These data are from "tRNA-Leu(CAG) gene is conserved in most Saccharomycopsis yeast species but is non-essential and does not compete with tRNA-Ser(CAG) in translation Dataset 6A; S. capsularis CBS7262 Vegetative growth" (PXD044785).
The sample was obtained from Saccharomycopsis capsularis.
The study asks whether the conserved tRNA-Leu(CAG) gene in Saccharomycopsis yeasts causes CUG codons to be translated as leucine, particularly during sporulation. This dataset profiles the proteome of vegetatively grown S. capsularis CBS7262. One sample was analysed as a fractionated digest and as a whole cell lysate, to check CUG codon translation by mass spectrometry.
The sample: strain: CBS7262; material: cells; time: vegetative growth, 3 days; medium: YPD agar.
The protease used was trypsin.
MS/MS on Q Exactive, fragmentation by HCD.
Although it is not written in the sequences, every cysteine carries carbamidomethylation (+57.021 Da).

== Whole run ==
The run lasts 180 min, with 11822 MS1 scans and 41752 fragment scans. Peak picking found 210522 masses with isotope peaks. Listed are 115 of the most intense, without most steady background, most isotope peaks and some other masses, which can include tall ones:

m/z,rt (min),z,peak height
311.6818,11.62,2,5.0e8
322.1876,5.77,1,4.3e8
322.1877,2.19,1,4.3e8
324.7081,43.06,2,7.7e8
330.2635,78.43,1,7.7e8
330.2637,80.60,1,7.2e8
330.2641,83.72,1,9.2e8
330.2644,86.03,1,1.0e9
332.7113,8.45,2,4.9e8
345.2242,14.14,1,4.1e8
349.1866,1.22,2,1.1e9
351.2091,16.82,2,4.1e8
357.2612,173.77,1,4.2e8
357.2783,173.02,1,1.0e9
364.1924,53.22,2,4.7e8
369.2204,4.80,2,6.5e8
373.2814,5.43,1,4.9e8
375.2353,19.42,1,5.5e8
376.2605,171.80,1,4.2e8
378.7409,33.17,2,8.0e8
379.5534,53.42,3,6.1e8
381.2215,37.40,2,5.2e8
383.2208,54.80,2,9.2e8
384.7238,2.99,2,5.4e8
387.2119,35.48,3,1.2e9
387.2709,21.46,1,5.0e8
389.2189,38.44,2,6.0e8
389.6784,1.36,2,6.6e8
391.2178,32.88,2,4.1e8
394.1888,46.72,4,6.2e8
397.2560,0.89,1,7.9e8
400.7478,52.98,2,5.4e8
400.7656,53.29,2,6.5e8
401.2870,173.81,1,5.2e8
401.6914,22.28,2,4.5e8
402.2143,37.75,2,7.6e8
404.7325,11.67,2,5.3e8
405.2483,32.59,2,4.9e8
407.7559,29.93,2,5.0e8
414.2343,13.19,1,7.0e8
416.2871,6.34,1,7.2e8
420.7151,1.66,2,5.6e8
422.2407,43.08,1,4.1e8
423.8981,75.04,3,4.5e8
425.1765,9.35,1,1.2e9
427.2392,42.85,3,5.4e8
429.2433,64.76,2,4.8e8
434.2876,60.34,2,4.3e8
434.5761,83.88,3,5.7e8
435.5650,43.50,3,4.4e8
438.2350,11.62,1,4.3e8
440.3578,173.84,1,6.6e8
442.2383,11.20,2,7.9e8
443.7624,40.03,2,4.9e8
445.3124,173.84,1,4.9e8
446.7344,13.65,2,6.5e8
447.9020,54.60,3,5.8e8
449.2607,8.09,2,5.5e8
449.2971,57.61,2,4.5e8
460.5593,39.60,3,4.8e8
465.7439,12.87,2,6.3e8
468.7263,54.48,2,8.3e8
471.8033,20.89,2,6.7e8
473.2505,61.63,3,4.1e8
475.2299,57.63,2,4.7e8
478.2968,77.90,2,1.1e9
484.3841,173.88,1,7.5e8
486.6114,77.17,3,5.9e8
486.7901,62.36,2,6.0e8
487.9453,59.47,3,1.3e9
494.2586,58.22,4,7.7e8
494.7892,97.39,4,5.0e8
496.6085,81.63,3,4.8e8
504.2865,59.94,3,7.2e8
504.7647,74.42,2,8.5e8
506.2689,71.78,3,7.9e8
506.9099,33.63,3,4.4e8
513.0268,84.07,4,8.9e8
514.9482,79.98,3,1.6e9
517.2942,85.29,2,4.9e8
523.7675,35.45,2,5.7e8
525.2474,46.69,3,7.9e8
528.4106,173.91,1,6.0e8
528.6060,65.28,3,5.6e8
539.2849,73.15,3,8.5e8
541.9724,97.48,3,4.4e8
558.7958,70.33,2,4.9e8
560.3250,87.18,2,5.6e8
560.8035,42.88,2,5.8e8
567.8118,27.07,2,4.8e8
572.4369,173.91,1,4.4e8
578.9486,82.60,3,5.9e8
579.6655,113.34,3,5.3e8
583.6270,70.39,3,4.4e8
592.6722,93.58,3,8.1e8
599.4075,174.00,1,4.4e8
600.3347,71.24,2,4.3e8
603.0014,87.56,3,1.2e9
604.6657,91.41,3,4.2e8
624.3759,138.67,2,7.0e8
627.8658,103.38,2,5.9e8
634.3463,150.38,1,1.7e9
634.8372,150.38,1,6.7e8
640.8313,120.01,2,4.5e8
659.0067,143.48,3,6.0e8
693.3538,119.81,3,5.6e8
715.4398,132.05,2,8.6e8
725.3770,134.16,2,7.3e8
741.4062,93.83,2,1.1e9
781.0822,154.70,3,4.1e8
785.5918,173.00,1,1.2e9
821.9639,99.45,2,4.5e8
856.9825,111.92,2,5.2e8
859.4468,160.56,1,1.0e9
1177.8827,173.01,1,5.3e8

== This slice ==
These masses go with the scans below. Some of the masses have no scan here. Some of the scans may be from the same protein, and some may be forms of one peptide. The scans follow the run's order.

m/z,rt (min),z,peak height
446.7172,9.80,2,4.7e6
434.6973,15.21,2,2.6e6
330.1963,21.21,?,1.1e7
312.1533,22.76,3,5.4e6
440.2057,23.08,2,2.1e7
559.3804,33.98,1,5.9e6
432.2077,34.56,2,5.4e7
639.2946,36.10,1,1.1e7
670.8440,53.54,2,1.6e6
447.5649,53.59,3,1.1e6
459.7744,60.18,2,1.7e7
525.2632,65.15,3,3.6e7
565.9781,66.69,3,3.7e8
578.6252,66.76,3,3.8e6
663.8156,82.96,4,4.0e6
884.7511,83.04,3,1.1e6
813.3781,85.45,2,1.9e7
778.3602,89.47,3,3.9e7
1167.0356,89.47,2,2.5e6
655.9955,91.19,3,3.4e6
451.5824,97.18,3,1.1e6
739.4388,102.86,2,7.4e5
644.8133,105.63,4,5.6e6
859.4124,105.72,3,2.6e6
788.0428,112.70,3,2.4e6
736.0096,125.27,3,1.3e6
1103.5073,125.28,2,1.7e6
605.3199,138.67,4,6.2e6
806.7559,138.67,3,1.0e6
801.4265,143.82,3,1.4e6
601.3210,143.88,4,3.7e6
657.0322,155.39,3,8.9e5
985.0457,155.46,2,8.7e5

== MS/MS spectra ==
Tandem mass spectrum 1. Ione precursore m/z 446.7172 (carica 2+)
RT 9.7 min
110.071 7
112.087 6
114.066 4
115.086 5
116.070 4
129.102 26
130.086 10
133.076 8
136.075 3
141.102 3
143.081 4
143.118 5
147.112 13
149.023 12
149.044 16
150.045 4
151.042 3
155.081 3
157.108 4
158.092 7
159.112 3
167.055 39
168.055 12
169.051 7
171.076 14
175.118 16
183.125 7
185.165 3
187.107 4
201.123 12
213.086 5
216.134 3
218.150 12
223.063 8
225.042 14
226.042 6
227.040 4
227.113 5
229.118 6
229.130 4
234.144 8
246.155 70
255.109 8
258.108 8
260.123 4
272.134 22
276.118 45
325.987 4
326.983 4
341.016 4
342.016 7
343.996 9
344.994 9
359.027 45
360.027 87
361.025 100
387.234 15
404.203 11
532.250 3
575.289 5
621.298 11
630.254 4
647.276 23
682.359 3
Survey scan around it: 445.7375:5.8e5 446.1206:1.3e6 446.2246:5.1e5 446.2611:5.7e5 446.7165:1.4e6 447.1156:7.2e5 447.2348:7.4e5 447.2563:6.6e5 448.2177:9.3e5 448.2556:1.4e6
Ions assigned: y2 at 246.16; b5 at 647.28; b2 at 272.13; y1 at 175.12; y5 at 621.30; b2-NH3 at 255.11; y1-NH3 at 158.09; immonium R-NH3 at 112.09; b5-NH3 at 630.25; y1-H2O at 157.11; y2-NH3 at 229.13; immonium Y at 136.08; b4 at 532.25
Peptide call: RDPYDAR (probable, 95%)
Source protein: Acyl-CoA desaturase (DASC09_060540, A0AAV5QVT4, Saccharomycopsis crataegensis)

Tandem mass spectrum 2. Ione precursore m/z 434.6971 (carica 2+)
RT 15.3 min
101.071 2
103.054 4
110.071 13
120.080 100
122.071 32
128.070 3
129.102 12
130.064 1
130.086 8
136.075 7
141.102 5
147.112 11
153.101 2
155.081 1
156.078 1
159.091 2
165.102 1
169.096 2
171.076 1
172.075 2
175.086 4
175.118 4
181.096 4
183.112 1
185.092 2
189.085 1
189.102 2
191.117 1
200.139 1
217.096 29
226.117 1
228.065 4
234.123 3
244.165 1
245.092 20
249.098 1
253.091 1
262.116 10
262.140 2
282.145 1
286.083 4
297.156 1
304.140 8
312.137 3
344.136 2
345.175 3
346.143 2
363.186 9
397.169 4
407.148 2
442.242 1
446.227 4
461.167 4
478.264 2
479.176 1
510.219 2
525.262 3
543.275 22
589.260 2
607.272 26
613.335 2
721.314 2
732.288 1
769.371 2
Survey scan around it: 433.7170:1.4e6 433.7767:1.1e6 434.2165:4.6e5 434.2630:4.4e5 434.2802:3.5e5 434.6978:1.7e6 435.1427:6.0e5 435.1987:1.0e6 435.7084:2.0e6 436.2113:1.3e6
Ions assigned: immonium F at 120.08; y5 at 607.27; y5-CH4SO at 543.28; b2-NH3 at 245.09; y1-H2O at 129.10; y1 at 147.11; b2 at 262.12; y3 at 363.19; y5²⁺ at 304.14; y1-NH3 at 130.09; int. PM(+15.99)TD at 461.17; a2 at 234.12; y3-H2O at 345.18; y4 at 510.22; y6 at 721.31; y5-H2O at 589.26; int. PM(+15.99)T at 346.14; y2 at 262.14
Peptide call: FNPM(+15.99)TDK (secure, 99%)
Source protein: Aconitate hydratase, mitochondrial (DASC09_030410, A0AAV5QMB7, Saccharomycopsis crataegensis)

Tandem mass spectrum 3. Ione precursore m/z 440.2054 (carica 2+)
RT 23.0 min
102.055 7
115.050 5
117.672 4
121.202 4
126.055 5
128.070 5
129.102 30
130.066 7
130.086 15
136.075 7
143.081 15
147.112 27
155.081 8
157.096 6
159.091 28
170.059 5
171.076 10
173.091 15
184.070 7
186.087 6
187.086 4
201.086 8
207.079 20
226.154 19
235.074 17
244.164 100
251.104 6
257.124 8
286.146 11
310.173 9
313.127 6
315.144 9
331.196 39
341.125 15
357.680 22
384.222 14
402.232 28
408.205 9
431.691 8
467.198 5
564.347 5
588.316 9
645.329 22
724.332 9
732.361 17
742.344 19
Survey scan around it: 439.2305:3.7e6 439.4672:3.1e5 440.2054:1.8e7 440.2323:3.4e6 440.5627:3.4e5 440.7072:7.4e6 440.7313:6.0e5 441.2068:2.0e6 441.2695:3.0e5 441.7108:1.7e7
Ions assigned: y2 at 244.16; y3 at 331.20; y1-H2O at 129.10; y4 at 402.23; immonium W at 159.09; y1 at 147.11; y7-H2O²⁺ at 357.68; y6 at 645.33; a2 at 207.08; y2-H2O at 226.15; y7 at 732.36; b2 at 235.07; y1-NH3 at 130.09; y4-H2O at 384.22; y5-NH3²⁺ at 286.15; b2-CH4SO at 171.08; precursor-CH4SO²⁺ at 408.21; y5 at 588.32; int. GWA at 315.14; precursor-NH3²⁺ at 431.69
Peptide call: M(+15.99)SGWASPK (secure, 99%)
Source protein: Aconitate hydratase, mitochondrial (DASC09_030410, A0AAV5QMB7, Saccharomycopsis crataegensis)

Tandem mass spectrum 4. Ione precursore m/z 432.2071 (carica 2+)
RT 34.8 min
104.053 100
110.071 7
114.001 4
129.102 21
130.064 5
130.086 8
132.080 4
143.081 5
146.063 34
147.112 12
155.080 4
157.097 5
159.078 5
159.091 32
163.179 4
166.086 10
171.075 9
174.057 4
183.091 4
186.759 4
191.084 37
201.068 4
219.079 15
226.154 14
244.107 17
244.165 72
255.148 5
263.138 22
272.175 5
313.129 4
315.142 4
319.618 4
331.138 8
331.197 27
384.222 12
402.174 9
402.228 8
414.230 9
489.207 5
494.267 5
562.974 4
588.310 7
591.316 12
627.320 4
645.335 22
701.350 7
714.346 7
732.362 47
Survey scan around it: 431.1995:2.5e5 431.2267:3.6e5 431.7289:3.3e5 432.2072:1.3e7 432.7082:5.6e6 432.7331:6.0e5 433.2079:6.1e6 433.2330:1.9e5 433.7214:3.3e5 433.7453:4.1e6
Against scan 3, the neutral mass is about 16.00 Da lighter. Recurring here: that scan's y1, y2, y3, y4, y5, y6 and y7. Shifted by that mass: that scan's b2 to 219.08.
Ions assigned: immonium M at 104.05; y2 at 244.17; y7 at 732.36; a2 at 191.08; immonium W at 159.09; y3 at 331.20; y6 at 645.34; y1-H2O at 129.10; int. GW at 244.11; b2 at 219.08; y2-H2O at 226.15; y4-H2O at 384.22; y1 at 147.11; int. SGWA at 402.17; y4 at 402.23; y1-NH3 at 130.09; int. SGW at 331.14; y5 at 588.31; y7-H2O at 714.35; int. GWA at 315.14; y6-H2O at 627.32; int. SGW-H2O at 313.13; b2-H2O at 201.07
Peptide call: MSGWASPK (secure, 99%)
Source protein: Aconitate hydratase, mitochondrial (DASC09_030410, A0AAV5QMB7, Saccharomycopsis crataegensis)

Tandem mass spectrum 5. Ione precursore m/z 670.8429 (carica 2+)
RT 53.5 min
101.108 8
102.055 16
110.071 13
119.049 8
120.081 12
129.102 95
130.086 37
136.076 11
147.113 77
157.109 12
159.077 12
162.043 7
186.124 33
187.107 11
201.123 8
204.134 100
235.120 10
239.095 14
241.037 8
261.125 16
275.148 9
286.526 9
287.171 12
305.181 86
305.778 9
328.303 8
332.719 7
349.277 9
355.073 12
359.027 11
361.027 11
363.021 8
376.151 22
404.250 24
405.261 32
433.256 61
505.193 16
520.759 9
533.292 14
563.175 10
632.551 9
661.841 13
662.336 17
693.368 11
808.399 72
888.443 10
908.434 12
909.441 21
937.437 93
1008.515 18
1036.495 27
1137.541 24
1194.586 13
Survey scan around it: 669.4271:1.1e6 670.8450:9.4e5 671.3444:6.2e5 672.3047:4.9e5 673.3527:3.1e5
Ions assigned: y2 at 204.13; y1-H2O at 129.10; b7 at 937.44; y3 at 305.18; y1 at 147.11; b6 at 808.40; b3 at 433.26; y1-NH3 at 130.09; y2-H2O at 186.12; a3 at 405.26; b8 at 1036.50; b9 at 1137.54; y4 at 404.25; int. PYD at 376.15; a7 at 909.44; a8 at 1008.52; precursor-NH3²⁺ at 662.34; int. PYDE at 505.19; immonium E at 102.06; y5 at 533.29; precursor-H2O²⁺ at 661.84; b10 at 1194.59; y3-H2O at 287.17; y8 at 908.43; int. TG at 159.08; y2-NH3 at 187.11; immonium Y at 136.08; b5 at 693.37; int. VT at 201.12; immonium K at 101.11
Peptide call: RYIPYDEVTGK (secure, 99%)
Source protein: Signal recognition particle subunit SRP14 (DASC09_008620, A0AAV5QFL5, Saccharomycopsis crataegensis)

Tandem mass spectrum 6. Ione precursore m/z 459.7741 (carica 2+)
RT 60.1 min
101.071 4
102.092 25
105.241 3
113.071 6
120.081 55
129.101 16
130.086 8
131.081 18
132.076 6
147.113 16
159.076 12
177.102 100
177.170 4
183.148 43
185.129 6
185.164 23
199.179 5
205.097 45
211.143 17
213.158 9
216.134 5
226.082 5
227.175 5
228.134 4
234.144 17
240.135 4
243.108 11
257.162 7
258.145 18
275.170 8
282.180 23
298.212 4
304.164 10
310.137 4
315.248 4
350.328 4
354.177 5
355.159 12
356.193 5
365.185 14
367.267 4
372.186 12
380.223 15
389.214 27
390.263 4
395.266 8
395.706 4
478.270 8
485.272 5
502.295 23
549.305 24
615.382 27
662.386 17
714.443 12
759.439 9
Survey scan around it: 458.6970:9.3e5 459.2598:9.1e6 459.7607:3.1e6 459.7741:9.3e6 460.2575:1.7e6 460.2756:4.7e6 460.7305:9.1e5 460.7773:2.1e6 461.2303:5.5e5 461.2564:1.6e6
Ions assigned: a2 at 177.10; immonium F at 120.08; b2 at 205.10; y3 at 389.21; y5 at 615.38; int. VI-CO at 185.16; y4 at 502.30; y2-NH3 at 258.15; y1 at 147.11; y1-H2O at 129.10; y6 at 714.44; y3-NH3 at 372.19; int. NQ at 243.11; b3 at 304.16; int. VI at 213.16; y2 at 275.17; y1-NH3 at 130.09; y2-H2O at 257.16; y4-NH3 at 485.27; int. II-CO at 199.18; int. II at 227.18; int. INQ at 356.19; int. IN at 228.13; immonium Q at 101.07
Peptide call: GFVIINQK (secure, 99%)
Source protein: T-complex protein 1 subunit zeta (DASC09_010120, A0AAV5QG01, Saccharomycopsis crataegensis)

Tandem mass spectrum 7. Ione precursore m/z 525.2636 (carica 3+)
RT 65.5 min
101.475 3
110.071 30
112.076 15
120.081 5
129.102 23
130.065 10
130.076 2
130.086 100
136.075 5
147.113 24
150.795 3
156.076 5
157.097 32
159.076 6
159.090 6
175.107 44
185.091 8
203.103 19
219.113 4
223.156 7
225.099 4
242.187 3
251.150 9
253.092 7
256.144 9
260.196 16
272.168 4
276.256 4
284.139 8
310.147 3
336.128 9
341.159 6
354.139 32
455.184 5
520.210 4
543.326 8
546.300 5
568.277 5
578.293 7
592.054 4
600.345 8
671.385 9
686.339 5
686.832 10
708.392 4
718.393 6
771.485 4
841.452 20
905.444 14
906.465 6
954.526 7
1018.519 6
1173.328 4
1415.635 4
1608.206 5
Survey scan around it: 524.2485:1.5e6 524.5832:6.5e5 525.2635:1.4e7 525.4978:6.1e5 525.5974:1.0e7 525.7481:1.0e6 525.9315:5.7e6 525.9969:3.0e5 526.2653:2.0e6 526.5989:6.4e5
Ions assigned: y1-NH3 at 130.09; int. TDH at 354.14; immonium H at 110.07; y1 at 147.11; y1-H2O at 129.10; y8-CH4SO at 841.45; y2 at 260.20; y8 at 905.44; y6 at 671.39; int. TDH-H2O at 336.13; y5 at 600.35; y4 at 543.33; y10²⁺ at 578.29; int. GPW at 341.16; immonium W at 159.09; y9 at 1018.52; int. TTDH at 455.18; y12²⁺ at 686.34; y10-CH4SO²⁺ at 546.30; y4²⁺ at 272.17; y2-H2O at 242.19
Peptide call: VTTDHISM(+15.99)AGPWLK with an M+2 precursor (probable, 90%)
Source protein: Aconitate hydratase, mitochondrial (DASC09_030410, A0AAV5QMB7, Saccharomycopsis crataegensis)

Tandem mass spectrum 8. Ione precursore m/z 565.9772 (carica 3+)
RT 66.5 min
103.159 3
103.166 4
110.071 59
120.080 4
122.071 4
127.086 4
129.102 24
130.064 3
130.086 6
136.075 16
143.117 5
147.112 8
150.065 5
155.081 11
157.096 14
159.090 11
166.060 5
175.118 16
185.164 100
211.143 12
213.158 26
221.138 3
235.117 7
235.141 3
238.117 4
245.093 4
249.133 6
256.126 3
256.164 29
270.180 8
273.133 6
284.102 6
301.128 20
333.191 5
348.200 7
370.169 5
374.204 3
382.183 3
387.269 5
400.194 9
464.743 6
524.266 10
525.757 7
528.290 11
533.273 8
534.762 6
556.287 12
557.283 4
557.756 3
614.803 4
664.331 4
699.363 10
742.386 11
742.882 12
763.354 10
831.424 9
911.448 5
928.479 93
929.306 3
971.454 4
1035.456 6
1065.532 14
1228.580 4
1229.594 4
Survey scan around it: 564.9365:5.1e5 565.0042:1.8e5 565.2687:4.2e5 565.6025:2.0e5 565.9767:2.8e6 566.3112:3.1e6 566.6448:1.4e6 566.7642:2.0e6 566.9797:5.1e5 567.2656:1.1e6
Ions assigned: a2 at 185.16; y8 at 928.48; immonium H at 110.07; int. VGV at 256.16; b2 at 213.16; int. VG-CO at 129.10; int. YH at 301.13; immonium Y at 136.08; y1 at 175.12; y9 at 1065.53; int. VG at 157.10; y13²⁺ isotope at 742.88; y13²⁺ at 742.39; y9-H2O²⁺ at 524.27; y7 at 831.42; int. VYH at 400.19; y9²⁺ at 533.27; b3 at 270.18; int. HP at 235.12; int. YH-CO at 273.13; y8²⁺ at 464.74; y8-NH3 at 911.45; y3 at 387.27; y11²⁺ at 664.33; y10²⁺ at 614.80
Peptide call: IVGVVYHPSNNELVR (secure, 99%)
Source protein: 40S ribosomal protein S8 (DASC09_035480, A0AAV5QPY6, Saccharomycopsis crataegensis)

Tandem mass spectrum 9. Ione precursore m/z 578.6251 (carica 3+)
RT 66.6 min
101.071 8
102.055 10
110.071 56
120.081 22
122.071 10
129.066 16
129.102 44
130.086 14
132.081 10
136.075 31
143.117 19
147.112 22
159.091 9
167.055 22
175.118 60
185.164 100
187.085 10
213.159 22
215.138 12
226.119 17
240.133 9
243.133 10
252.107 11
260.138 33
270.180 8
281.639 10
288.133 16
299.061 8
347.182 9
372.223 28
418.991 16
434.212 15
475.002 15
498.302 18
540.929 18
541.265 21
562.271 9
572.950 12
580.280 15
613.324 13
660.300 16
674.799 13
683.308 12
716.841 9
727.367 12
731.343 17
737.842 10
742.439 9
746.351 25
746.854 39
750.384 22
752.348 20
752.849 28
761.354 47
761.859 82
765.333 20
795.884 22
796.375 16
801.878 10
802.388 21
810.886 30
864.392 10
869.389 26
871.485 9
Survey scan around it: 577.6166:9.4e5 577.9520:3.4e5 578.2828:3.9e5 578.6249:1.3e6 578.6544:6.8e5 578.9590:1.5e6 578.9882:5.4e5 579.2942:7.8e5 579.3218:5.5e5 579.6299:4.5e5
Ions assigned: a2 at 185.16; y13²⁺ isotope at 761.86; y1 at 175.12; immonium H at 110.07; y13²⁺ at 761.35; immonium Y at 136.08; y14²⁺ at 810.89; y13-NH3²⁺ at 752.85; b2 at 213.16; y14³⁺ isotope at 541.27; y13-H2O²⁺ at 752.35; y14³⁺ at 540.93; y11-NH3²⁺ at 674.80; y11²⁺ at 683.31; precursor-NH3³⁺ at 572.95; y14-H2O²⁺ at 801.88; b3 at 270.18
Peptide call: IVGVVYHPSNNELVR with a calcium ion in place of two protons (+37.947 Da) (unlocalised) (uncertain, 40%) or anything else (uncertain, 60%)
Source protein: 40S ribosomal protein S8 (DASC09_035480, A0AAV5QPY6, Saccharomycopsis crataegensis), if the peptide is right

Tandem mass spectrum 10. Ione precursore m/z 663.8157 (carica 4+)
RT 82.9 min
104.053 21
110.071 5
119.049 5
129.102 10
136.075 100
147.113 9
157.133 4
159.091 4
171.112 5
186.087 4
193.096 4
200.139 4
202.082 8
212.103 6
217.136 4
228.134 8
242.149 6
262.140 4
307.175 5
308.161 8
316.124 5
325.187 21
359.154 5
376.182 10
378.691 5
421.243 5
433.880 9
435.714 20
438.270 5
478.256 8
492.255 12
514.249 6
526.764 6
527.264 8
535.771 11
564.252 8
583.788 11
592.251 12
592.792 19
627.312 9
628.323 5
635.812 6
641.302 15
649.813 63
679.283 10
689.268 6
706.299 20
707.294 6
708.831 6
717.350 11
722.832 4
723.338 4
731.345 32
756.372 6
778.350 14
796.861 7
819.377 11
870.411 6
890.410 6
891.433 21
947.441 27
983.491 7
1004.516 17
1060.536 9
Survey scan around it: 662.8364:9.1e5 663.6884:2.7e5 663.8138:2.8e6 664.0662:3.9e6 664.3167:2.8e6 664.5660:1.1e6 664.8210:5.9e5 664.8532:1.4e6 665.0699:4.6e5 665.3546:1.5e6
Ions assigned: immonium Y at 136.08; b11²⁺ at 649.81; b12²⁺ at 731.35; y9 at 947.44; immonium M at 104.05; y6 at 706.30; b7²⁺ at 435.71; b10²⁺ at 592.79; b11-NH3²⁺ at 641.30; b8²⁺ at 492.26; y5 at 592.25; b9²⁺ at 535.77; y7 at 819.38; b10-H2O²⁺ at 583.79; y3 at 376.18; y1-H2O at 129.10; y1 at 147.11; y10 at 1060.54; int. NI at 228.13; int. SN at 202.08; b9-NH3²⁺ at 527.26; b13²⁺ at 796.86; b8 at 983.49; b7 at 870.41; y6-NH3 at 689.27; int. IGA at 242.15; b6 at 756.37; b4 at 514.25; y8 at 890.41; b9-H2O²⁺ at 526.76; int. SNN at 316.12; b6²⁺ at 378.69; y3-NH3 at 359.15; int. IG at 171.11; immonium H at 110.07; b12-NH3²⁺ isotope at 723.34; y2 at 262.14; b12-NH3²⁺ at 722.83; int. NI-CO at 200.14
Peptide call: YRGHLQ(+0.98)NISNNYMIGAINSENDK (probable, 85%) or YRGHLQN(+0.98)ISNNYMIGAINSENDK (outside chance, 5%)
The fragments leave the site open.
Source protein: Aconitate hydratase, mitochondrial (DASC09_030410, A0AAV5QMB7, Saccharomycopsis crataegensis)

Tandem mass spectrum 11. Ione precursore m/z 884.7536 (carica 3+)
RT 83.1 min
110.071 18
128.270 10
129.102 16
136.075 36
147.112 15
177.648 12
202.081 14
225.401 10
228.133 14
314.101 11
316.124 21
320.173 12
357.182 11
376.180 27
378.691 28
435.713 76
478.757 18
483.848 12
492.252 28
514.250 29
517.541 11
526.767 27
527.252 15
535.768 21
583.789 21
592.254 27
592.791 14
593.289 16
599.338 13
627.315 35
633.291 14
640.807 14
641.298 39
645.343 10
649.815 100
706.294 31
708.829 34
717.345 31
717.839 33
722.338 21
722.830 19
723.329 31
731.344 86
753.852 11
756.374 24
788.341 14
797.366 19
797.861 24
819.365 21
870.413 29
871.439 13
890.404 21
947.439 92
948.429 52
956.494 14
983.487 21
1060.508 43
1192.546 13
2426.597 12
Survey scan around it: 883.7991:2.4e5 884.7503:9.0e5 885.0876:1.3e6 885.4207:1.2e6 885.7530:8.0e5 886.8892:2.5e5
Same neutral mass as scan 10, at another charge and at about the same time. Shared peaks include that scan's b11²⁺, b12²⁺, y1, y3, y5, y6, y8 and y9.
Ions assigned: b11²⁺ at 649.82; y9 at 947.44; b12²⁺ at 731.34; b7²⁺ at 435.71; y10 at 1060.51; b11-NH3²⁺ at 641.30; immonium Y at 136.08; y6 at 706.29; b12-NH3²⁺ isotope at 723.33; b7 at 870.41; b4 at 514.25; b8²⁺ at 492.25; b6²⁺ at 378.69; b9-H2O²⁺ at 526.77; y5 at 592.25; y3 at 376.18; b6 at 756.37; b12-H2O²⁺ at 722.34; y8 at 890.40; b10-H2O²⁺ at 583.79; int. SNN at 316.12; b8 at 983.49; b9²⁺ at 535.77; b12-NH3²⁺ at 722.83; immonium H at 110.07; b10²⁺ isotope at 593.29; y1-H2O at 129.10; b9-NH3²⁺ at 527.25; y1 at 147.11; int. SN at 202.08; b13-NH3²⁺ at 788.34; int. NI at 228.13; b10²⁺ at 592.79; b11-H2O²⁺ at 640.81; b2 at 320.17
Peptide call: YRGHLQ(+0.98)NISNNYMIGAINSENDK (probable, 95%)
Source protein: Aconitate hydratase, mitochondrial (DASC09_030410, A0AAV5QMB7, Saccharomycopsis crataegensis)

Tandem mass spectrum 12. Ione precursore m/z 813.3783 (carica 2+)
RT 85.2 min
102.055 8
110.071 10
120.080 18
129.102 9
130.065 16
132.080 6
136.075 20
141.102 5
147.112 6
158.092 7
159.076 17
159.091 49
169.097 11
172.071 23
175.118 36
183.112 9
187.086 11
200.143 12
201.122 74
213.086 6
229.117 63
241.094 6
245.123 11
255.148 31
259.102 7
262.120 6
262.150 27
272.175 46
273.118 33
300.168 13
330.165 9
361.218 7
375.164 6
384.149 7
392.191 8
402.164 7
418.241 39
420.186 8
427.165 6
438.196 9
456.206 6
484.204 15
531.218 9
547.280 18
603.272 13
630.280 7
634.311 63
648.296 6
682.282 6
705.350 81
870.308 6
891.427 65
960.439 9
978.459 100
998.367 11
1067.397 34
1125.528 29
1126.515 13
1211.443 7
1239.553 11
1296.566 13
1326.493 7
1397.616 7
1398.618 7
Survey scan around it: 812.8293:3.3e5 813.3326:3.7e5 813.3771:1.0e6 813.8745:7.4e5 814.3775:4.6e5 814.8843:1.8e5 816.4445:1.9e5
Ions assigned: y9 at 978.46; y7 at 705.35; a2 at 201.12; y8 at 891.43; b2 at 229.12; y6 at 634.31; immonium W at 159.09; y4 at 418.24; y1 at 175.12; int. TGN at 273.12; y10 at 1125.53; y2 at 262.15; int. GN at 172.07; immonium F at 120.08; y5 at 547.28; int. TG at 159.08; b5-NH3 at 484.20; y2-NH3 at 245.12; b3 at 330.17; int. TGNF at 420.19; immonium E at 102.06; y3 at 361.22; int. ETGN at 402.16; y1-NH3 at 158.09; b6-H2O at 630.28; int. NF at 262.12; b6 at 648.30
Peptide call: VETGNFSWASEGVSR (secure, 99%)
Source protein: 40S ribosomal protein S8 (DASC09_035480, A0AAV5QPY6, Saccharomycopsis crataegensis)

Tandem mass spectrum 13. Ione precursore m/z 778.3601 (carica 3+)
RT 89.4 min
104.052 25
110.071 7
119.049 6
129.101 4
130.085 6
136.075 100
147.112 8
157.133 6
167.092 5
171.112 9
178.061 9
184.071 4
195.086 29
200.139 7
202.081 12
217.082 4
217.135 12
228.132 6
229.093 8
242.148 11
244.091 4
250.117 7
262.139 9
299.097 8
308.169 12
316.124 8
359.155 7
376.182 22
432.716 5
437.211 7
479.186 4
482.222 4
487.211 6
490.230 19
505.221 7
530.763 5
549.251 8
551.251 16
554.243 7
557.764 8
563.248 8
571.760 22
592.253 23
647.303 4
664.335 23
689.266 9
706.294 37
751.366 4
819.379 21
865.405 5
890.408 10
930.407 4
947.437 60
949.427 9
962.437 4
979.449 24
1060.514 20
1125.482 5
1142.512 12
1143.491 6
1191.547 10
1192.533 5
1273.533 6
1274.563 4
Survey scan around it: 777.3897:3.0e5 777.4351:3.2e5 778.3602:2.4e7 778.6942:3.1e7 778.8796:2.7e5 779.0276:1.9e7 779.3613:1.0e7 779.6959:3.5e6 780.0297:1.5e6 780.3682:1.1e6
Against scan 10, this peptide measures about 319.18 Da lighter. The peaks in common include scan 10's y2, y3, y5, y6, y7, y8, y9 and y10. Moved by the same mass, divided by the ion's charge: scan 10's b11²⁺ to 490.23 (b9²⁺ here), b12²⁺ to 571.76 (b10²⁺ here).
Ions assigned: immonium Y at 136.08; y9 at 947.44; y6 at 706.29; b2 at 195.09; immonium M at 104.05; b9 at 979.45; b6 at 664.34; y5 at 592.25; b10²⁺ at 571.76; y3 at 376.18; y7 at 819.38; y10 at 1060.51; b9²⁺ at 490.23; b5 at 551.25; int. SN at 202.08; b10 at 1142.51; b3 at 308.17; int. IGA at 242.15; y11 at 1191.55; y8 at 890.41; y2 at 262.14; y6-NH3 at 689.27; int. IG at 171.11; y1 at 147.11; b10-NH3²⁺ at 563.25; int. SNN at 316.12; int. NN at 229.09; int. NI-CO at 200.14; y3-NH3 at 359.16; y4 at 505.22; immonium H at 110.07; b4 at 437.21; int. NI at 228.13; y4-H2O at 487.21; y1-NH3 at 130.09; y10²⁺ at 530.76; b8 at 865.41; b10-NH3 at 1125.48; a2 at 167.09; int. SN-H2O at 184.07; y1-H2O at 129.10; b7 at 751.37; int. SE at 217.08; int. SNNY at 479.19; b6-NH3 at 647.30; y9-NH3 at 930.41; int. Q(+0.98)N at 244.09
Peptide call: GHLQ(+0.98)NISNNYMIGAINSENDK (probable, 85%) or GHLQN(+0.98)ISNNYMIGAINSENDK (outside chance, 15%)
The fragments leave the site open.
Source protein: Aconitate hydratase, mitochondrial (DASC09_030410, A0AAV5QMB7, Saccharomycopsis crataegensis)

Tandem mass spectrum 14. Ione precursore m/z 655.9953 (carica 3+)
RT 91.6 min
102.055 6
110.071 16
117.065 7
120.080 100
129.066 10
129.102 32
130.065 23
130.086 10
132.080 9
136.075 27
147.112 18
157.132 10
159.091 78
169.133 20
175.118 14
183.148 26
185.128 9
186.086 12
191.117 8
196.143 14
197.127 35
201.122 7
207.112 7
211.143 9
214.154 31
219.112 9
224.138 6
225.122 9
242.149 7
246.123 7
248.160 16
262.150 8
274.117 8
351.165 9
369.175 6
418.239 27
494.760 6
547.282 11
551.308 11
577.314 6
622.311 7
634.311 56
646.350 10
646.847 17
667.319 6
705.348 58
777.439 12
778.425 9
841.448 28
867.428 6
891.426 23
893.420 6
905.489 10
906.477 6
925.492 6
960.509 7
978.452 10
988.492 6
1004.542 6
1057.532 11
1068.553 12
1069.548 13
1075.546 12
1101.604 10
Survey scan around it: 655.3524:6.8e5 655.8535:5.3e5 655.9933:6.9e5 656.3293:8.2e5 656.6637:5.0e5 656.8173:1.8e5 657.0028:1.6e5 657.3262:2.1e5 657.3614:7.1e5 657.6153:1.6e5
Compared with scan 12, this peptide measures about 340.22 Da heavier. The peaks in common include scan 12's y1, y2, y4, y5, y6, y7, y8 and y9.
Ions assigned: immonium F at 120.08; immonium W at 159.09; y7 at 705.35; y6 at 634.31; b8 at 841.45; y4 at 418.24; y8 at 891.43; y1 at 175.12; b10 at 1075.55; b10-H2O at 1057.53; y5 at 547.28; a2 at 157.13; y9 at 978.45; b2 at 185.13; y2 at 262.15; int. SW at 274.12; int. SW-CO at 246.12; b11-H2O²⁺ at 622.31; immonium E at 102.06; b9²⁺ at 494.76
Peptide call: ALRVETGNFSWASEGVSR (secure, 99%)
Source protein: 40S ribosomal protein S8 (DASC09_035480, A0AAV5QPY6, Saccharomycopsis crataegensis)

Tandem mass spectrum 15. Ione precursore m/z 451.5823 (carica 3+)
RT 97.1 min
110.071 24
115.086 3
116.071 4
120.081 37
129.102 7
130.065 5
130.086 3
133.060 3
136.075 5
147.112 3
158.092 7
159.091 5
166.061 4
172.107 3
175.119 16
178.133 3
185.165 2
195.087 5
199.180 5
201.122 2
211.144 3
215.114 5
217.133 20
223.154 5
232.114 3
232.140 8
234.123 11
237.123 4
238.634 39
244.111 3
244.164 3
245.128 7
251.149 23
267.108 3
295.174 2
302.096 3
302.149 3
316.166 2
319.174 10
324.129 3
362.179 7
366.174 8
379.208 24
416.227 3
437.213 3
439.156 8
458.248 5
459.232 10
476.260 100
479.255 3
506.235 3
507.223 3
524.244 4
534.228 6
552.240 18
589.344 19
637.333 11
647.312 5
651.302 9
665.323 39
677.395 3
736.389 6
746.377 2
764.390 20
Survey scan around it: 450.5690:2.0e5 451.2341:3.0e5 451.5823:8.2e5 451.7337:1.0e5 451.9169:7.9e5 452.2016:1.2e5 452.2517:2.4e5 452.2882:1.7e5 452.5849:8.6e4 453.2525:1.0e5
Ions assigned: y4 at 476.26; y4²⁺ at 238.63; b6 at 665.32; immonium F at 120.08; immonium H at 110.07; y3 at 379.21; b2 at 251.15; b7 at 764.39; int. PF-CO at 217.13; y5 at 589.34; b5 at 552.24; y1 at 175.12; a6 at 637.33; y4-NH3 at 459.23; int. HGED at 439.16; y2 at 232.14; int. PF at 245.13; y1-NH3 at 158.09; y3-NH3 at 362.18; b5-H2O at 534.23; y2-NH3 at 215.11; a2 at 223.15; y4-H2O at 458.25; b6-H2O at 647.31; int. HG at 195.09; a5 at 524.24; int. GED at 302.10; int. PFG at 302.15; int. LP at 211.14; b4 at 437.21; int. HGE at 324.13; b7-H2O at 746.38; y5²⁺ at 295.17
Peptide call: LHGEDLVLPFGR (secure, 99%)
Source protein: PRA1 family protein (DASC09_018410, A0AAV5QIS4, Saccharomycopsis crataegensis)

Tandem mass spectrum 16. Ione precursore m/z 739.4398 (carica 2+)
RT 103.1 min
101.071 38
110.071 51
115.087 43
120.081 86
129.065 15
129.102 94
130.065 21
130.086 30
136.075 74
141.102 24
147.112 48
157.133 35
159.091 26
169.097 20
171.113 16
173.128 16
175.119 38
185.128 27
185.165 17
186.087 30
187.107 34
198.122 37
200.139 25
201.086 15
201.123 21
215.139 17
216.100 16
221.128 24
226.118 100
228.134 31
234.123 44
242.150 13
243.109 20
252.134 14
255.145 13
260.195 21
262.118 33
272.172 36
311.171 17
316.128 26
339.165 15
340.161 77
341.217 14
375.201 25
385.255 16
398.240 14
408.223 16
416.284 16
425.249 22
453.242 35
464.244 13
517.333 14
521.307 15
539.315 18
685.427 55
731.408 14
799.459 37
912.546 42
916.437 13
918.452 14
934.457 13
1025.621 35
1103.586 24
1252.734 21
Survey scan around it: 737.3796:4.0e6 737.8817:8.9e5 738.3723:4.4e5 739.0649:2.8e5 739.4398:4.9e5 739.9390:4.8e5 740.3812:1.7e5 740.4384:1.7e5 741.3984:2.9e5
Ions assigned: b2 at 226.12; y1-H2O at 129.10; b3 at 340.16; y7 at 685.43; y1 at 147.11; y9 at 912.55; immonium Q at 101.07; a2 at 198.12; y8 at 799.46; b4 at 453.24; y10 at 1025.62; y1-NH3 at 130.09; a4 at 425.25; y12 at 1252.73; y2 at 260.20; int. PATGVL at 539.32; y4 at 416.28; int. NLL at 341.22; y5 at 517.33
Peptide call: PQNLLLNPATGVLK (secure, 99%)
Source protein: Glycogen synthase kinase 1 (DASC09_056590, A0AAV5QTQ6, Saccharomycopsis crataegensis)

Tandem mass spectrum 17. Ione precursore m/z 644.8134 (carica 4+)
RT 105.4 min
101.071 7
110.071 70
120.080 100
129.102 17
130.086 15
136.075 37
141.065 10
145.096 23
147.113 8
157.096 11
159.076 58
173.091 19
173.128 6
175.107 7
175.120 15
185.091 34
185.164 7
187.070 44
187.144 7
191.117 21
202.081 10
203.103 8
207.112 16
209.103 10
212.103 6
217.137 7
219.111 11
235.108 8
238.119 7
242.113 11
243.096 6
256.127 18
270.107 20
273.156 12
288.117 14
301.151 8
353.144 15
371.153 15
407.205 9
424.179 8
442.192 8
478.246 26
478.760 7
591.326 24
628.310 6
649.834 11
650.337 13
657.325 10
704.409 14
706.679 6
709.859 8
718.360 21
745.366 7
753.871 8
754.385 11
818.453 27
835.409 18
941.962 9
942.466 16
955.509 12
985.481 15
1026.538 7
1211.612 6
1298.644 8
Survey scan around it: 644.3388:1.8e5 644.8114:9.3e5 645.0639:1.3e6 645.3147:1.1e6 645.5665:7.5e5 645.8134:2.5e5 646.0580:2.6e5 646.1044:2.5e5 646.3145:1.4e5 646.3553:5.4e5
Ions assigned: immonium F at 120.08; immonium H at 110.07; a2 at 159.08; b2 at 187.07; immonium Y at 136.08; int. TT-H2O at 185.09; y7 at 818.45; y4 at 478.25; y5 at 591.33; int. AT-CO at 145.10; int. AF-CO at 191.12; y13²⁺ at 718.36; b3-H2O at 270.11; int. AT at 173.09; y15²⁺ at 835.41; int. GV-CO at 129.10; y18²⁺ isotope at 942.47; int. FS-CO at 207.11; y1 at 175.12; b4-H2O at 371.15; y19²⁺ at 985.48; y6 at 704.41; b3 at 288.12; y12²⁺ isotope at 650.34; y8 at 955.51; y12²⁺ at 649.83; int. GV at 157.10; int. AF at 219.11; int. SN at 202.08; int. AH at 209.10; y19³⁺ at 657.33; y18²⁺ at 941.96; y3 at 407.21; y14²⁺ at 753.87; y13-NH3²⁺ at 709.86; int. FS at 235.11; y12 at 1298.64; b5-H2O at 442.19; int. SGGV at 301.15; int. TT at 203.10; int. TT-CO at 175.11; y14-NH3²⁺ at 745.37; y9 at 1026.54; y11 at 1211.61; y18³⁺ at 628.31
Peptide call: DATTAFSGGVYAHSNAAHNLLATMR (secure, 99%)
Source protein: Acyl-CoA desaturase (DASC09_060540, A0AAV5QVT4, Saccharomycopsis crataegensis)

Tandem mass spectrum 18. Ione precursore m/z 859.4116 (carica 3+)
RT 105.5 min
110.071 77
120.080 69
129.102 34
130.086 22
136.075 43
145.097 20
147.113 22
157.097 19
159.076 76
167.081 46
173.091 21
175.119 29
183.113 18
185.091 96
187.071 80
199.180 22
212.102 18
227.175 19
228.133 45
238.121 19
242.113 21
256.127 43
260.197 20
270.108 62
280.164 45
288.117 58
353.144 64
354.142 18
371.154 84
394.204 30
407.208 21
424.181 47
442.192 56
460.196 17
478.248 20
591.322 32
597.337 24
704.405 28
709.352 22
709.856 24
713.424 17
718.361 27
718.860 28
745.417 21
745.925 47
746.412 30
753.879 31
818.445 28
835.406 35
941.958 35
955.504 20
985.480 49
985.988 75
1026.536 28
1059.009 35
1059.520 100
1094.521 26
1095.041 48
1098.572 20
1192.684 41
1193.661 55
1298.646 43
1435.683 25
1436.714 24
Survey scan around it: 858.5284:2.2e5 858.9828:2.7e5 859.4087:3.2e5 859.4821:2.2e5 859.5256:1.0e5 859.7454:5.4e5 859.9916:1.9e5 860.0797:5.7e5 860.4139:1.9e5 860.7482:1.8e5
Same neutral mass as scan 17, in a different charge state and at about the same time. Shared peaks include that scan's y8, y9, y12, y13²⁺, y14²⁺, y15²⁺, y18²⁺ and y19²⁺.
Ions assigned: b4-H2O at 371.15; b2 at 187.07; immonium H at 110.07; a2 at 159.08; y19²⁺ isotope at 985.99; immonium F at 120.08; b3-H2O at 270.11; b3 at 288.12; b5-H2O at 442.19; y19²⁺ at 985.48; int. NL at 228.13; y12 at 1298.65; immonium Y at 136.08; y15²⁺ at 835.41; y18²⁺ at 941.96; y20²⁺ at 1059.01; int. GV-CO at 129.10; y5 at 591.32; y14²⁺ at 753.88; y1 at 175.12; y13²⁺ isotope at 718.86; y7 at 818.45; y9 at 1026.54; y6 at 704.41; y13²⁺ at 718.36; y21²⁺ at 1094.52; y13 at 1435.68; y13-NH3²⁺ at 709.86; int. LL-CO at 199.18; y13-H2O²⁺ at 709.35; int. AT at 173.09; y3 at 407.21; y4 at 478.25; y8 at 955.50; int. AT-CO at 145.10; int. GV at 157.10; int. LL at 227.18; b5 at 460.20
Peptide call: DATTAFSGGVYAHSNAAHNLLATMR (secure, 99%)
Source protein: Acyl-CoA desaturase (DASC09_060540, A0AAV5QVT4, Saccharomycopsis crataegensis)

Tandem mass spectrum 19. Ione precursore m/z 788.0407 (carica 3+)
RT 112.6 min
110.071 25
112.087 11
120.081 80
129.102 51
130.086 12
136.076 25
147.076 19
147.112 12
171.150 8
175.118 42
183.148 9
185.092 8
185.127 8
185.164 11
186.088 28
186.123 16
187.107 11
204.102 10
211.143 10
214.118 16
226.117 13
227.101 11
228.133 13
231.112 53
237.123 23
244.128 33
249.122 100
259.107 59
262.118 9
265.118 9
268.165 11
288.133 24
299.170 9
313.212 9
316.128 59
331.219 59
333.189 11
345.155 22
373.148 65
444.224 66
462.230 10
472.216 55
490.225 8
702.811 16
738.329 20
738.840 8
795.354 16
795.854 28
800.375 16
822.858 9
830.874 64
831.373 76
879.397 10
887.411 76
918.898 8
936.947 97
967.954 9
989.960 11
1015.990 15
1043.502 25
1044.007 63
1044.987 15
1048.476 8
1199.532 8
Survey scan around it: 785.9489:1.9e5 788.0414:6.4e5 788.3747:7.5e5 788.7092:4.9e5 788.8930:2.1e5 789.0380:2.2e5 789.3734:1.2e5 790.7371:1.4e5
Ions assigned: a2 at 249.12; y16²⁺ at 936.95; immonium F at 120.08; y15²⁺ at 887.41; y14²⁺ isotope at 831.37; b4-H2O at 373.15; y14²⁺ at 830.87; b3-H2O at 316.13; y2 at 331.22; b2-H2O at 259.11; b5-H2O at 472.22; y1 at 175.12; int. AN at 186.09; y13²⁺ isotope at 795.85; y19²⁺ at 1043.50; y12²⁺ at 738.33; y6-NH3 at 800.38; y13²⁺ at 795.35; y11²⁺ at 702.81; int. GGV at 214.12; immonium R-NH3 at 112.09; a5 at 462.23; int. LAN at 299.17; int. FGG at 262.12; int. LA at 185.13; b5 at 490.23
Peptide call: EFGGVVLANACGPCIGQWDRR (probable, 90%)
Source protein: Aconitate hydratase, mitochondrial (DASC09_030410, A0AAV5QMB7, Saccharomycopsis crataegensis)

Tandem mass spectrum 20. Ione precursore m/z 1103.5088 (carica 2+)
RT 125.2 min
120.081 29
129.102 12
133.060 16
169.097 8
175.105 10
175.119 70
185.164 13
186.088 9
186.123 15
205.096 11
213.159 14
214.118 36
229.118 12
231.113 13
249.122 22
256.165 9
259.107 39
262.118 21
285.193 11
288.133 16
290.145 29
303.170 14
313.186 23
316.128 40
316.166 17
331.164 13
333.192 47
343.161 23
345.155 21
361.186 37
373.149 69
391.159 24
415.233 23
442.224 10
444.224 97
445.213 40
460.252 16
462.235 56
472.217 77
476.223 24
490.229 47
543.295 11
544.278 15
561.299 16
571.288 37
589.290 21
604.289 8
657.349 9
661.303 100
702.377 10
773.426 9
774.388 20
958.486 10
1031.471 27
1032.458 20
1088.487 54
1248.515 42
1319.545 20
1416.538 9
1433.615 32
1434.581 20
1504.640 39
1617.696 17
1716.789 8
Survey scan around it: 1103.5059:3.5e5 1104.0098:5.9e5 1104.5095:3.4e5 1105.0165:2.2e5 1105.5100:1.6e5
Ions assigned: y5 at 661.30; b5-H2O at 472.22; y1 at 175.12; b4-H2O at 373.15; a5 at 462.24; y9 at 1088.49; b5 at 490.23; y10 at 1248.52; b3-H2O at 316.13; b2-H2O at 259.11; y13 at 1504.64; b6-H2O at 571.29; int. FGGV at 361.19; int. GGV at 214.12; y12 at 1433.62; y2 at 290.15; immonium F at 120.08; y8 at 1031.47; y3 at 476.22; b4 at 391.16; int. GGVV at 313.19; a2 at 249.12; b6 at 589.29; int. FGG at 262.12; y6 at 774.39; y11 at 1319.55; y14 at 1617.70; a6 at 561.30; int. VL at 213.16; int. VL-CO at 185.16; int. FG at 205.10; b7 at 702.38; b10 at 958.49; b8 at 773.43; int. AN at 186.09; int. GVV at 256.17; y15 at 1716.79; y4 at 604.29
Peptide call: EFGGVVLANACGPCIGQWDR (secure, 99%)
Source protein: Aconitate hydratase, mitochondrial (DASC09_030410, A0AAV5QMB7, Saccharomycopsis crataegensis)

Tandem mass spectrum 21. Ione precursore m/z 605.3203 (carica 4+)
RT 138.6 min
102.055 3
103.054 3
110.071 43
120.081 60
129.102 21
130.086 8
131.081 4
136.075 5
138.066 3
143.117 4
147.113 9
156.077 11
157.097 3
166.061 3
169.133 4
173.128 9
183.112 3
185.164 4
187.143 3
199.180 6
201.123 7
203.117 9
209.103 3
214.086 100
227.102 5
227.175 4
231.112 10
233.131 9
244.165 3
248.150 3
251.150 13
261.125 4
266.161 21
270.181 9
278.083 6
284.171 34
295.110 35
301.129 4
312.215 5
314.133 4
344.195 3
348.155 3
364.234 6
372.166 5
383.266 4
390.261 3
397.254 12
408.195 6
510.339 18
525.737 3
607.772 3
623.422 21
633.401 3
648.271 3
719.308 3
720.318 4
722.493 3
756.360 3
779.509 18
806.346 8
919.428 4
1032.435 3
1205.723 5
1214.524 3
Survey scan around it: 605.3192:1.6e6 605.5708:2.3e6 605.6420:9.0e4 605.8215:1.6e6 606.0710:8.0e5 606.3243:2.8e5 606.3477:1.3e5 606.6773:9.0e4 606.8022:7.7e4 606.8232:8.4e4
Ions assigned: immonium F at 120.08; immonium H at 110.07; b2 at 295.11; y2 at 284.17; y1-H2O at 129.10; y2-H2O at 266.16; y5 at 623.42; y7 at 779.51; y4 at 510.34; int. IH at 251.15; y3 at 397.25; b2-CH4SO at 231.11; y1 at 147.11; int. IS-CO at 173.13; int. LGV at 270.18; int. M(+15.99)I-CO at 233.13; y1-NH3 at 130.09; int. IS at 201.12; int. LL-CO at 199.18; int. LIH at 364.23; b3 at 408.20; immonium Y at 136.08; int. PE at 227.10; y5²⁺ at 312.22; y11 at 1205.72; int. AHY at 372.17; int. LL at 227.18; int. HY at 301.13; int. PES at 314.13; int. M(+15.99)I at 261.13; b12²⁺ at 720.32; int. LGVL at 383.27; int. GV at 157.10; y7²⁺ at 390.26; int. IS-H2O at 183.11; y6 at 722.49; int. AH at 209.10; b3-CH4SO at 344.20; immonium E at 102.06; int. AFE at 348.16; b9²⁺ at 525.74
Peptide call: FM(+15.99)ISAFEAHYPESLGVLLIHK (secure, 99%)
Source protein: Csr1 protein (DASC09_027300, A0AAV5QM39, Saccharomycopsis crataegensis)

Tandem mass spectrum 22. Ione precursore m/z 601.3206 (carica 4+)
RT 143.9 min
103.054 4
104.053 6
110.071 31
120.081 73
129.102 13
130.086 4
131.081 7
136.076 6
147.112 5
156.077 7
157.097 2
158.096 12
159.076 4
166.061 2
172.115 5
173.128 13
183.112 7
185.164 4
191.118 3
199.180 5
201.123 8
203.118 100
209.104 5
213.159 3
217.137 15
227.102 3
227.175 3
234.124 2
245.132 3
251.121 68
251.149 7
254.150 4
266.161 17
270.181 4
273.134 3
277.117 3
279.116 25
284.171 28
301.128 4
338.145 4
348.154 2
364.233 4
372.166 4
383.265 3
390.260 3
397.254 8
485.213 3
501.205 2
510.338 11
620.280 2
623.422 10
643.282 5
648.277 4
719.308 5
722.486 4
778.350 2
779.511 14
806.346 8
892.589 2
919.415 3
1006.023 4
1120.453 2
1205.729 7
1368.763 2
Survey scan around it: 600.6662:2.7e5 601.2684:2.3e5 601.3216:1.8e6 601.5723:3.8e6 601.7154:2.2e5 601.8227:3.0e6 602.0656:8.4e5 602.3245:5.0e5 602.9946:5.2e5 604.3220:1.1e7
Compared with scan 21, this peptide measures about 16.00 Da lighter. Shared peaks include that scan's y2, y3, y4, y5, y6, y7, y7²⁺ and y11. Moved by the same mass: that scan's b2 to 279.12.
Ions assigned: immonium F at 120.08; a2 at 251.12; immonium H at 110.07; y2 at 284.17; b2 at 279.12; y2-H2O at 266.16; int. MI-CO at 217.14; y7 at 779.51; y1-H2O at 129.10; int. IS-CO at 173.13; y4 at 510.34; y5 at 623.42; y3 at 397.25; int. IS at 201.12; int. IH at 251.15; y11 at 1205.73; int. IS-H2O at 183.11; int. SA-CO at 131.08; immonium Y at 136.08; immonium M at 104.05; y1 at 147.11; int. LL-CO at 199.18; int. AH at 209.10; int. VL-CO at 185.16; y1-NH3 at 130.09; int. HY at 301.13; y6 at 722.49; int. LGV at 270.18; int. AHY at 372.17; int. LIH at 364.23; int. SA at 159.08; y18²⁺ at 1006.02; int. EAH at 338.15; int. LGVL at 383.27; int. PE at 227.10; int. VL at 213.16; int. HY-CO at 273.13; int. FE at 277.12; int. LL at 227.18; int. MI at 245.13; int. FEAH at 485.21; y7²⁺ at 390.26; int. EAHY at 501.21; int. AFE at 348.15; int. GV at 157.10; y8 at 892.59
Peptide call: FMISAFEAHYPESLGVLLIHK (secure, 99%)
Source protein: Csr1 protein (DASC09_027300, A0AAV5QM39, Saccharomycopsis crataegensis)

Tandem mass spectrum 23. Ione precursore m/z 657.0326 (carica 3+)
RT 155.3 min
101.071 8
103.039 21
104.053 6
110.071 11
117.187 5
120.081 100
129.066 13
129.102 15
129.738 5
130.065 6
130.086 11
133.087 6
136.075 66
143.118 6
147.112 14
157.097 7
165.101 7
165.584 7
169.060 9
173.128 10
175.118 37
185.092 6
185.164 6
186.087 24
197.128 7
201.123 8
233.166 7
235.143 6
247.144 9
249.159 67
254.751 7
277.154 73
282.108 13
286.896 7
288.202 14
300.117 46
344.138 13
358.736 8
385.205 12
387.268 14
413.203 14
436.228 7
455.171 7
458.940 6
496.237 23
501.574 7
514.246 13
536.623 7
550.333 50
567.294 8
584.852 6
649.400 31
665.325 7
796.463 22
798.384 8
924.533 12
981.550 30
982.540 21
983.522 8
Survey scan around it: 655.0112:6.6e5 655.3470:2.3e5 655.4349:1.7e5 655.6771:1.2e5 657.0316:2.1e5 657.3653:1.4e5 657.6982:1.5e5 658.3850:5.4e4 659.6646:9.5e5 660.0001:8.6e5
Ions assigned: immonium F at 120.08; b2 at 277.15; a2 at 249.16; immonium Y at 136.08; y4 at 550.33; int. PSD at 300.12; y1 at 175.12; y5 at 649.40; y8 at 981.55; int. GQ at 186.09; y6 at 796.46; int. VG-CO at 129.10; y2 at 288.20; int. PSDL at 413.20; y3 at 387.27; int. PSDLT at 514.25; int. PSD-H2O at 282.11; y7 at 924.53; int. TV-CO at 173.13; int. FV at 247.14; immonium Q at 101.07; int. TV at 201.12; int. VP at 197.13; int. VG at 157.10; int. PS at 185.09
Peptide call: YLVPSDLTVGQFVYVIR (secure, 99%)
Source protein: Autophagy-related protein (DASC09_058130, A0AAV5QVD2, Saccharomycopsis crataegensis)

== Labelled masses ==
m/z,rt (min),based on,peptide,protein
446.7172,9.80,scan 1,RDPYDAR,Acyl-CoA desaturase (A0AAV5QVT4)
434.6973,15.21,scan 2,FNPM(+15.99)TDK,"Aconitate hydratase, mitochondrial (A0AAV5QMB7)"
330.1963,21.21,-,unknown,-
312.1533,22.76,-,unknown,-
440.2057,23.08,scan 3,M(+15.99)SGWASPK,"Aconitate hydratase, mitochondrial (A0AAV5QMB7)"
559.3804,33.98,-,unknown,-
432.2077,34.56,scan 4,MSGWASPK,"Aconitate hydratase, mitochondrial (A0AAV5QMB7)"
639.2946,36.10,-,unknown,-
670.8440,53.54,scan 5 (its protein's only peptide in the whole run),RYIPYDEVTGK,Signal recognition particle subunit SRP14 (A0AAV5QFL5) (rests on one peptide)
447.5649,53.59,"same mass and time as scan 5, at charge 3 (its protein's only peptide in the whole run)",RYIPYDEVTGK,Signal recognition particle subunit SRP14 (A0AAV5QFL5) (rests on one peptide)
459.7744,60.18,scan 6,GFVIINQK,T-complex protein 1 subunit zeta (A0AAV5QG01)
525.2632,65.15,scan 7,VTTDHISM(+15.99)AGPWLK with an M+2 precursor,"Aconitate hydratase, mitochondrial (A0AAV5QMB7)"
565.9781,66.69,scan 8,IVGVVYHPSNNELVR,40S ribosomal protein S8 (A0AAV5QPY6)
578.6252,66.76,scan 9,IVGVVYHPSNNELVR with a calcium ion in place of two protons (+37.947 Da) (unlocalised) (only a guess),"40S ribosomal protein S8 (A0AAV5QPY6), if the peptide is right"
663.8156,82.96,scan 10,YRGHLQ(+0.98)NISNNYMIGAINSENDK (site uncertain),"Aconitate hydratase, mitochondrial (A0AAV5QMB7)"
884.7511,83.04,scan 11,YRGHLQ(+0.98)NISNNYMIGAINSENDK,"Aconitate hydratase, mitochondrial (A0AAV5QMB7)"
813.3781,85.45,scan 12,VETGNFSWASEGVSR,40S ribosomal protein S8 (A0AAV5QPY6)
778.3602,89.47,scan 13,GHLQ(+0.98)NISNNYMIGAINSENDK (site uncertain),"Aconitate hydratase, mitochondrial (A0AAV5QMB7)"
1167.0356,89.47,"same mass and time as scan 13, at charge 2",GHLQ(+0.98)NISNNYMIGAINSENDK (site uncertain),"Aconitate hydratase, mitochondrial (A0AAV5QMB7)"
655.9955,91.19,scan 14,ALRVETGNFSWASEGVSR,40S ribosomal protein S8 (A0AAV5QPY6)
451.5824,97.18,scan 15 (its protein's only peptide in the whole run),LHGEDLVLPFGR,PRA1 family protein (A0AAV5QIS4) (rests on one peptide)
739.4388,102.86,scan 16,PQNLLLNPATGVLK,Glycogen synthase kinase 1 (A0AAV5QTQ6)
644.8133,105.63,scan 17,DATTAFSGGVYAHSNAAHNLLATMR,Acyl-CoA desaturase (A0AAV5QVT4)
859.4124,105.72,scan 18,DATTAFSGGVYAHSNAAHNLLATMR,Acyl-CoA desaturase (A0AAV5QVT4)
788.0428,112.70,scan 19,EFGGVVLANACGPCIGQWDRR,"Aconitate hydratase, mitochondrial (A0AAV5QMB7)"
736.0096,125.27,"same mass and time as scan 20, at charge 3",EFGGVVLANACGPCIGQWDR,"Aconitate hydratase, mitochondrial (A0AAV5QMB7)"
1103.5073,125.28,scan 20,EFGGVVLANACGPCIGQWDR,"Aconitate hydratase, mitochondrial (A0AAV5QMB7)"
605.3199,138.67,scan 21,FM(+15.99)ISAFEAHYPESLGVLLIHK,Csr1 protein (A0AAV5QM39)
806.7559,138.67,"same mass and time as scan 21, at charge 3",FM(+15.99)ISAFEAHYPESLGVLLIHK,Csr1 protein (A0AAV5QM39)
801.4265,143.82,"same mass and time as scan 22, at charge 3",FMISAFEAHYPESLGVLLIHK,Csr1 protein (A0AAV5QM39)
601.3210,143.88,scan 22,FMISAFEAHYPESLGVLLIHK,Csr1 protein (A0AAV5QM39)
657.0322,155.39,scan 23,YLVPSDLTVGQFVYVIR,Autophagy-related protein (A0AAV5QVD2)
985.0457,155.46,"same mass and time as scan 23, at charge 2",YLVPSDLTVGQFVYVIR,Autophagy-related protein (A0AAV5QVD2)

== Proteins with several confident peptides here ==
- Scans 1, 17 and 18: 2 peptides of Acyl-CoA desaturase (DASC09_060540, A0AAV5QVT4, Saccharomycopsis crataegensis). These scans cover residues 185-191 and 434-458 of its 486 residues.
- Scans 2, 3, 4, 7, 10, 11, 13, 19 and 20: 7 peptides of Aconitate hydratase, mitochondrial (DASC09_030410, A0AAV5QMB7, Saccharomycopsis crataegensis). These scans cover residues 239-246, 440-460, 509-515 and 594-630 of its 784 residues.
- Scans 8, 12 and 14: 3 peptides of 40S ribosomal protein S8 (DASC09_035480, A0AAV5QPY6, Saccharomycopsis crataegensis). These scans cover residues 57-74 and 78-92 of its 202 residues. Scan 9 may belong here too.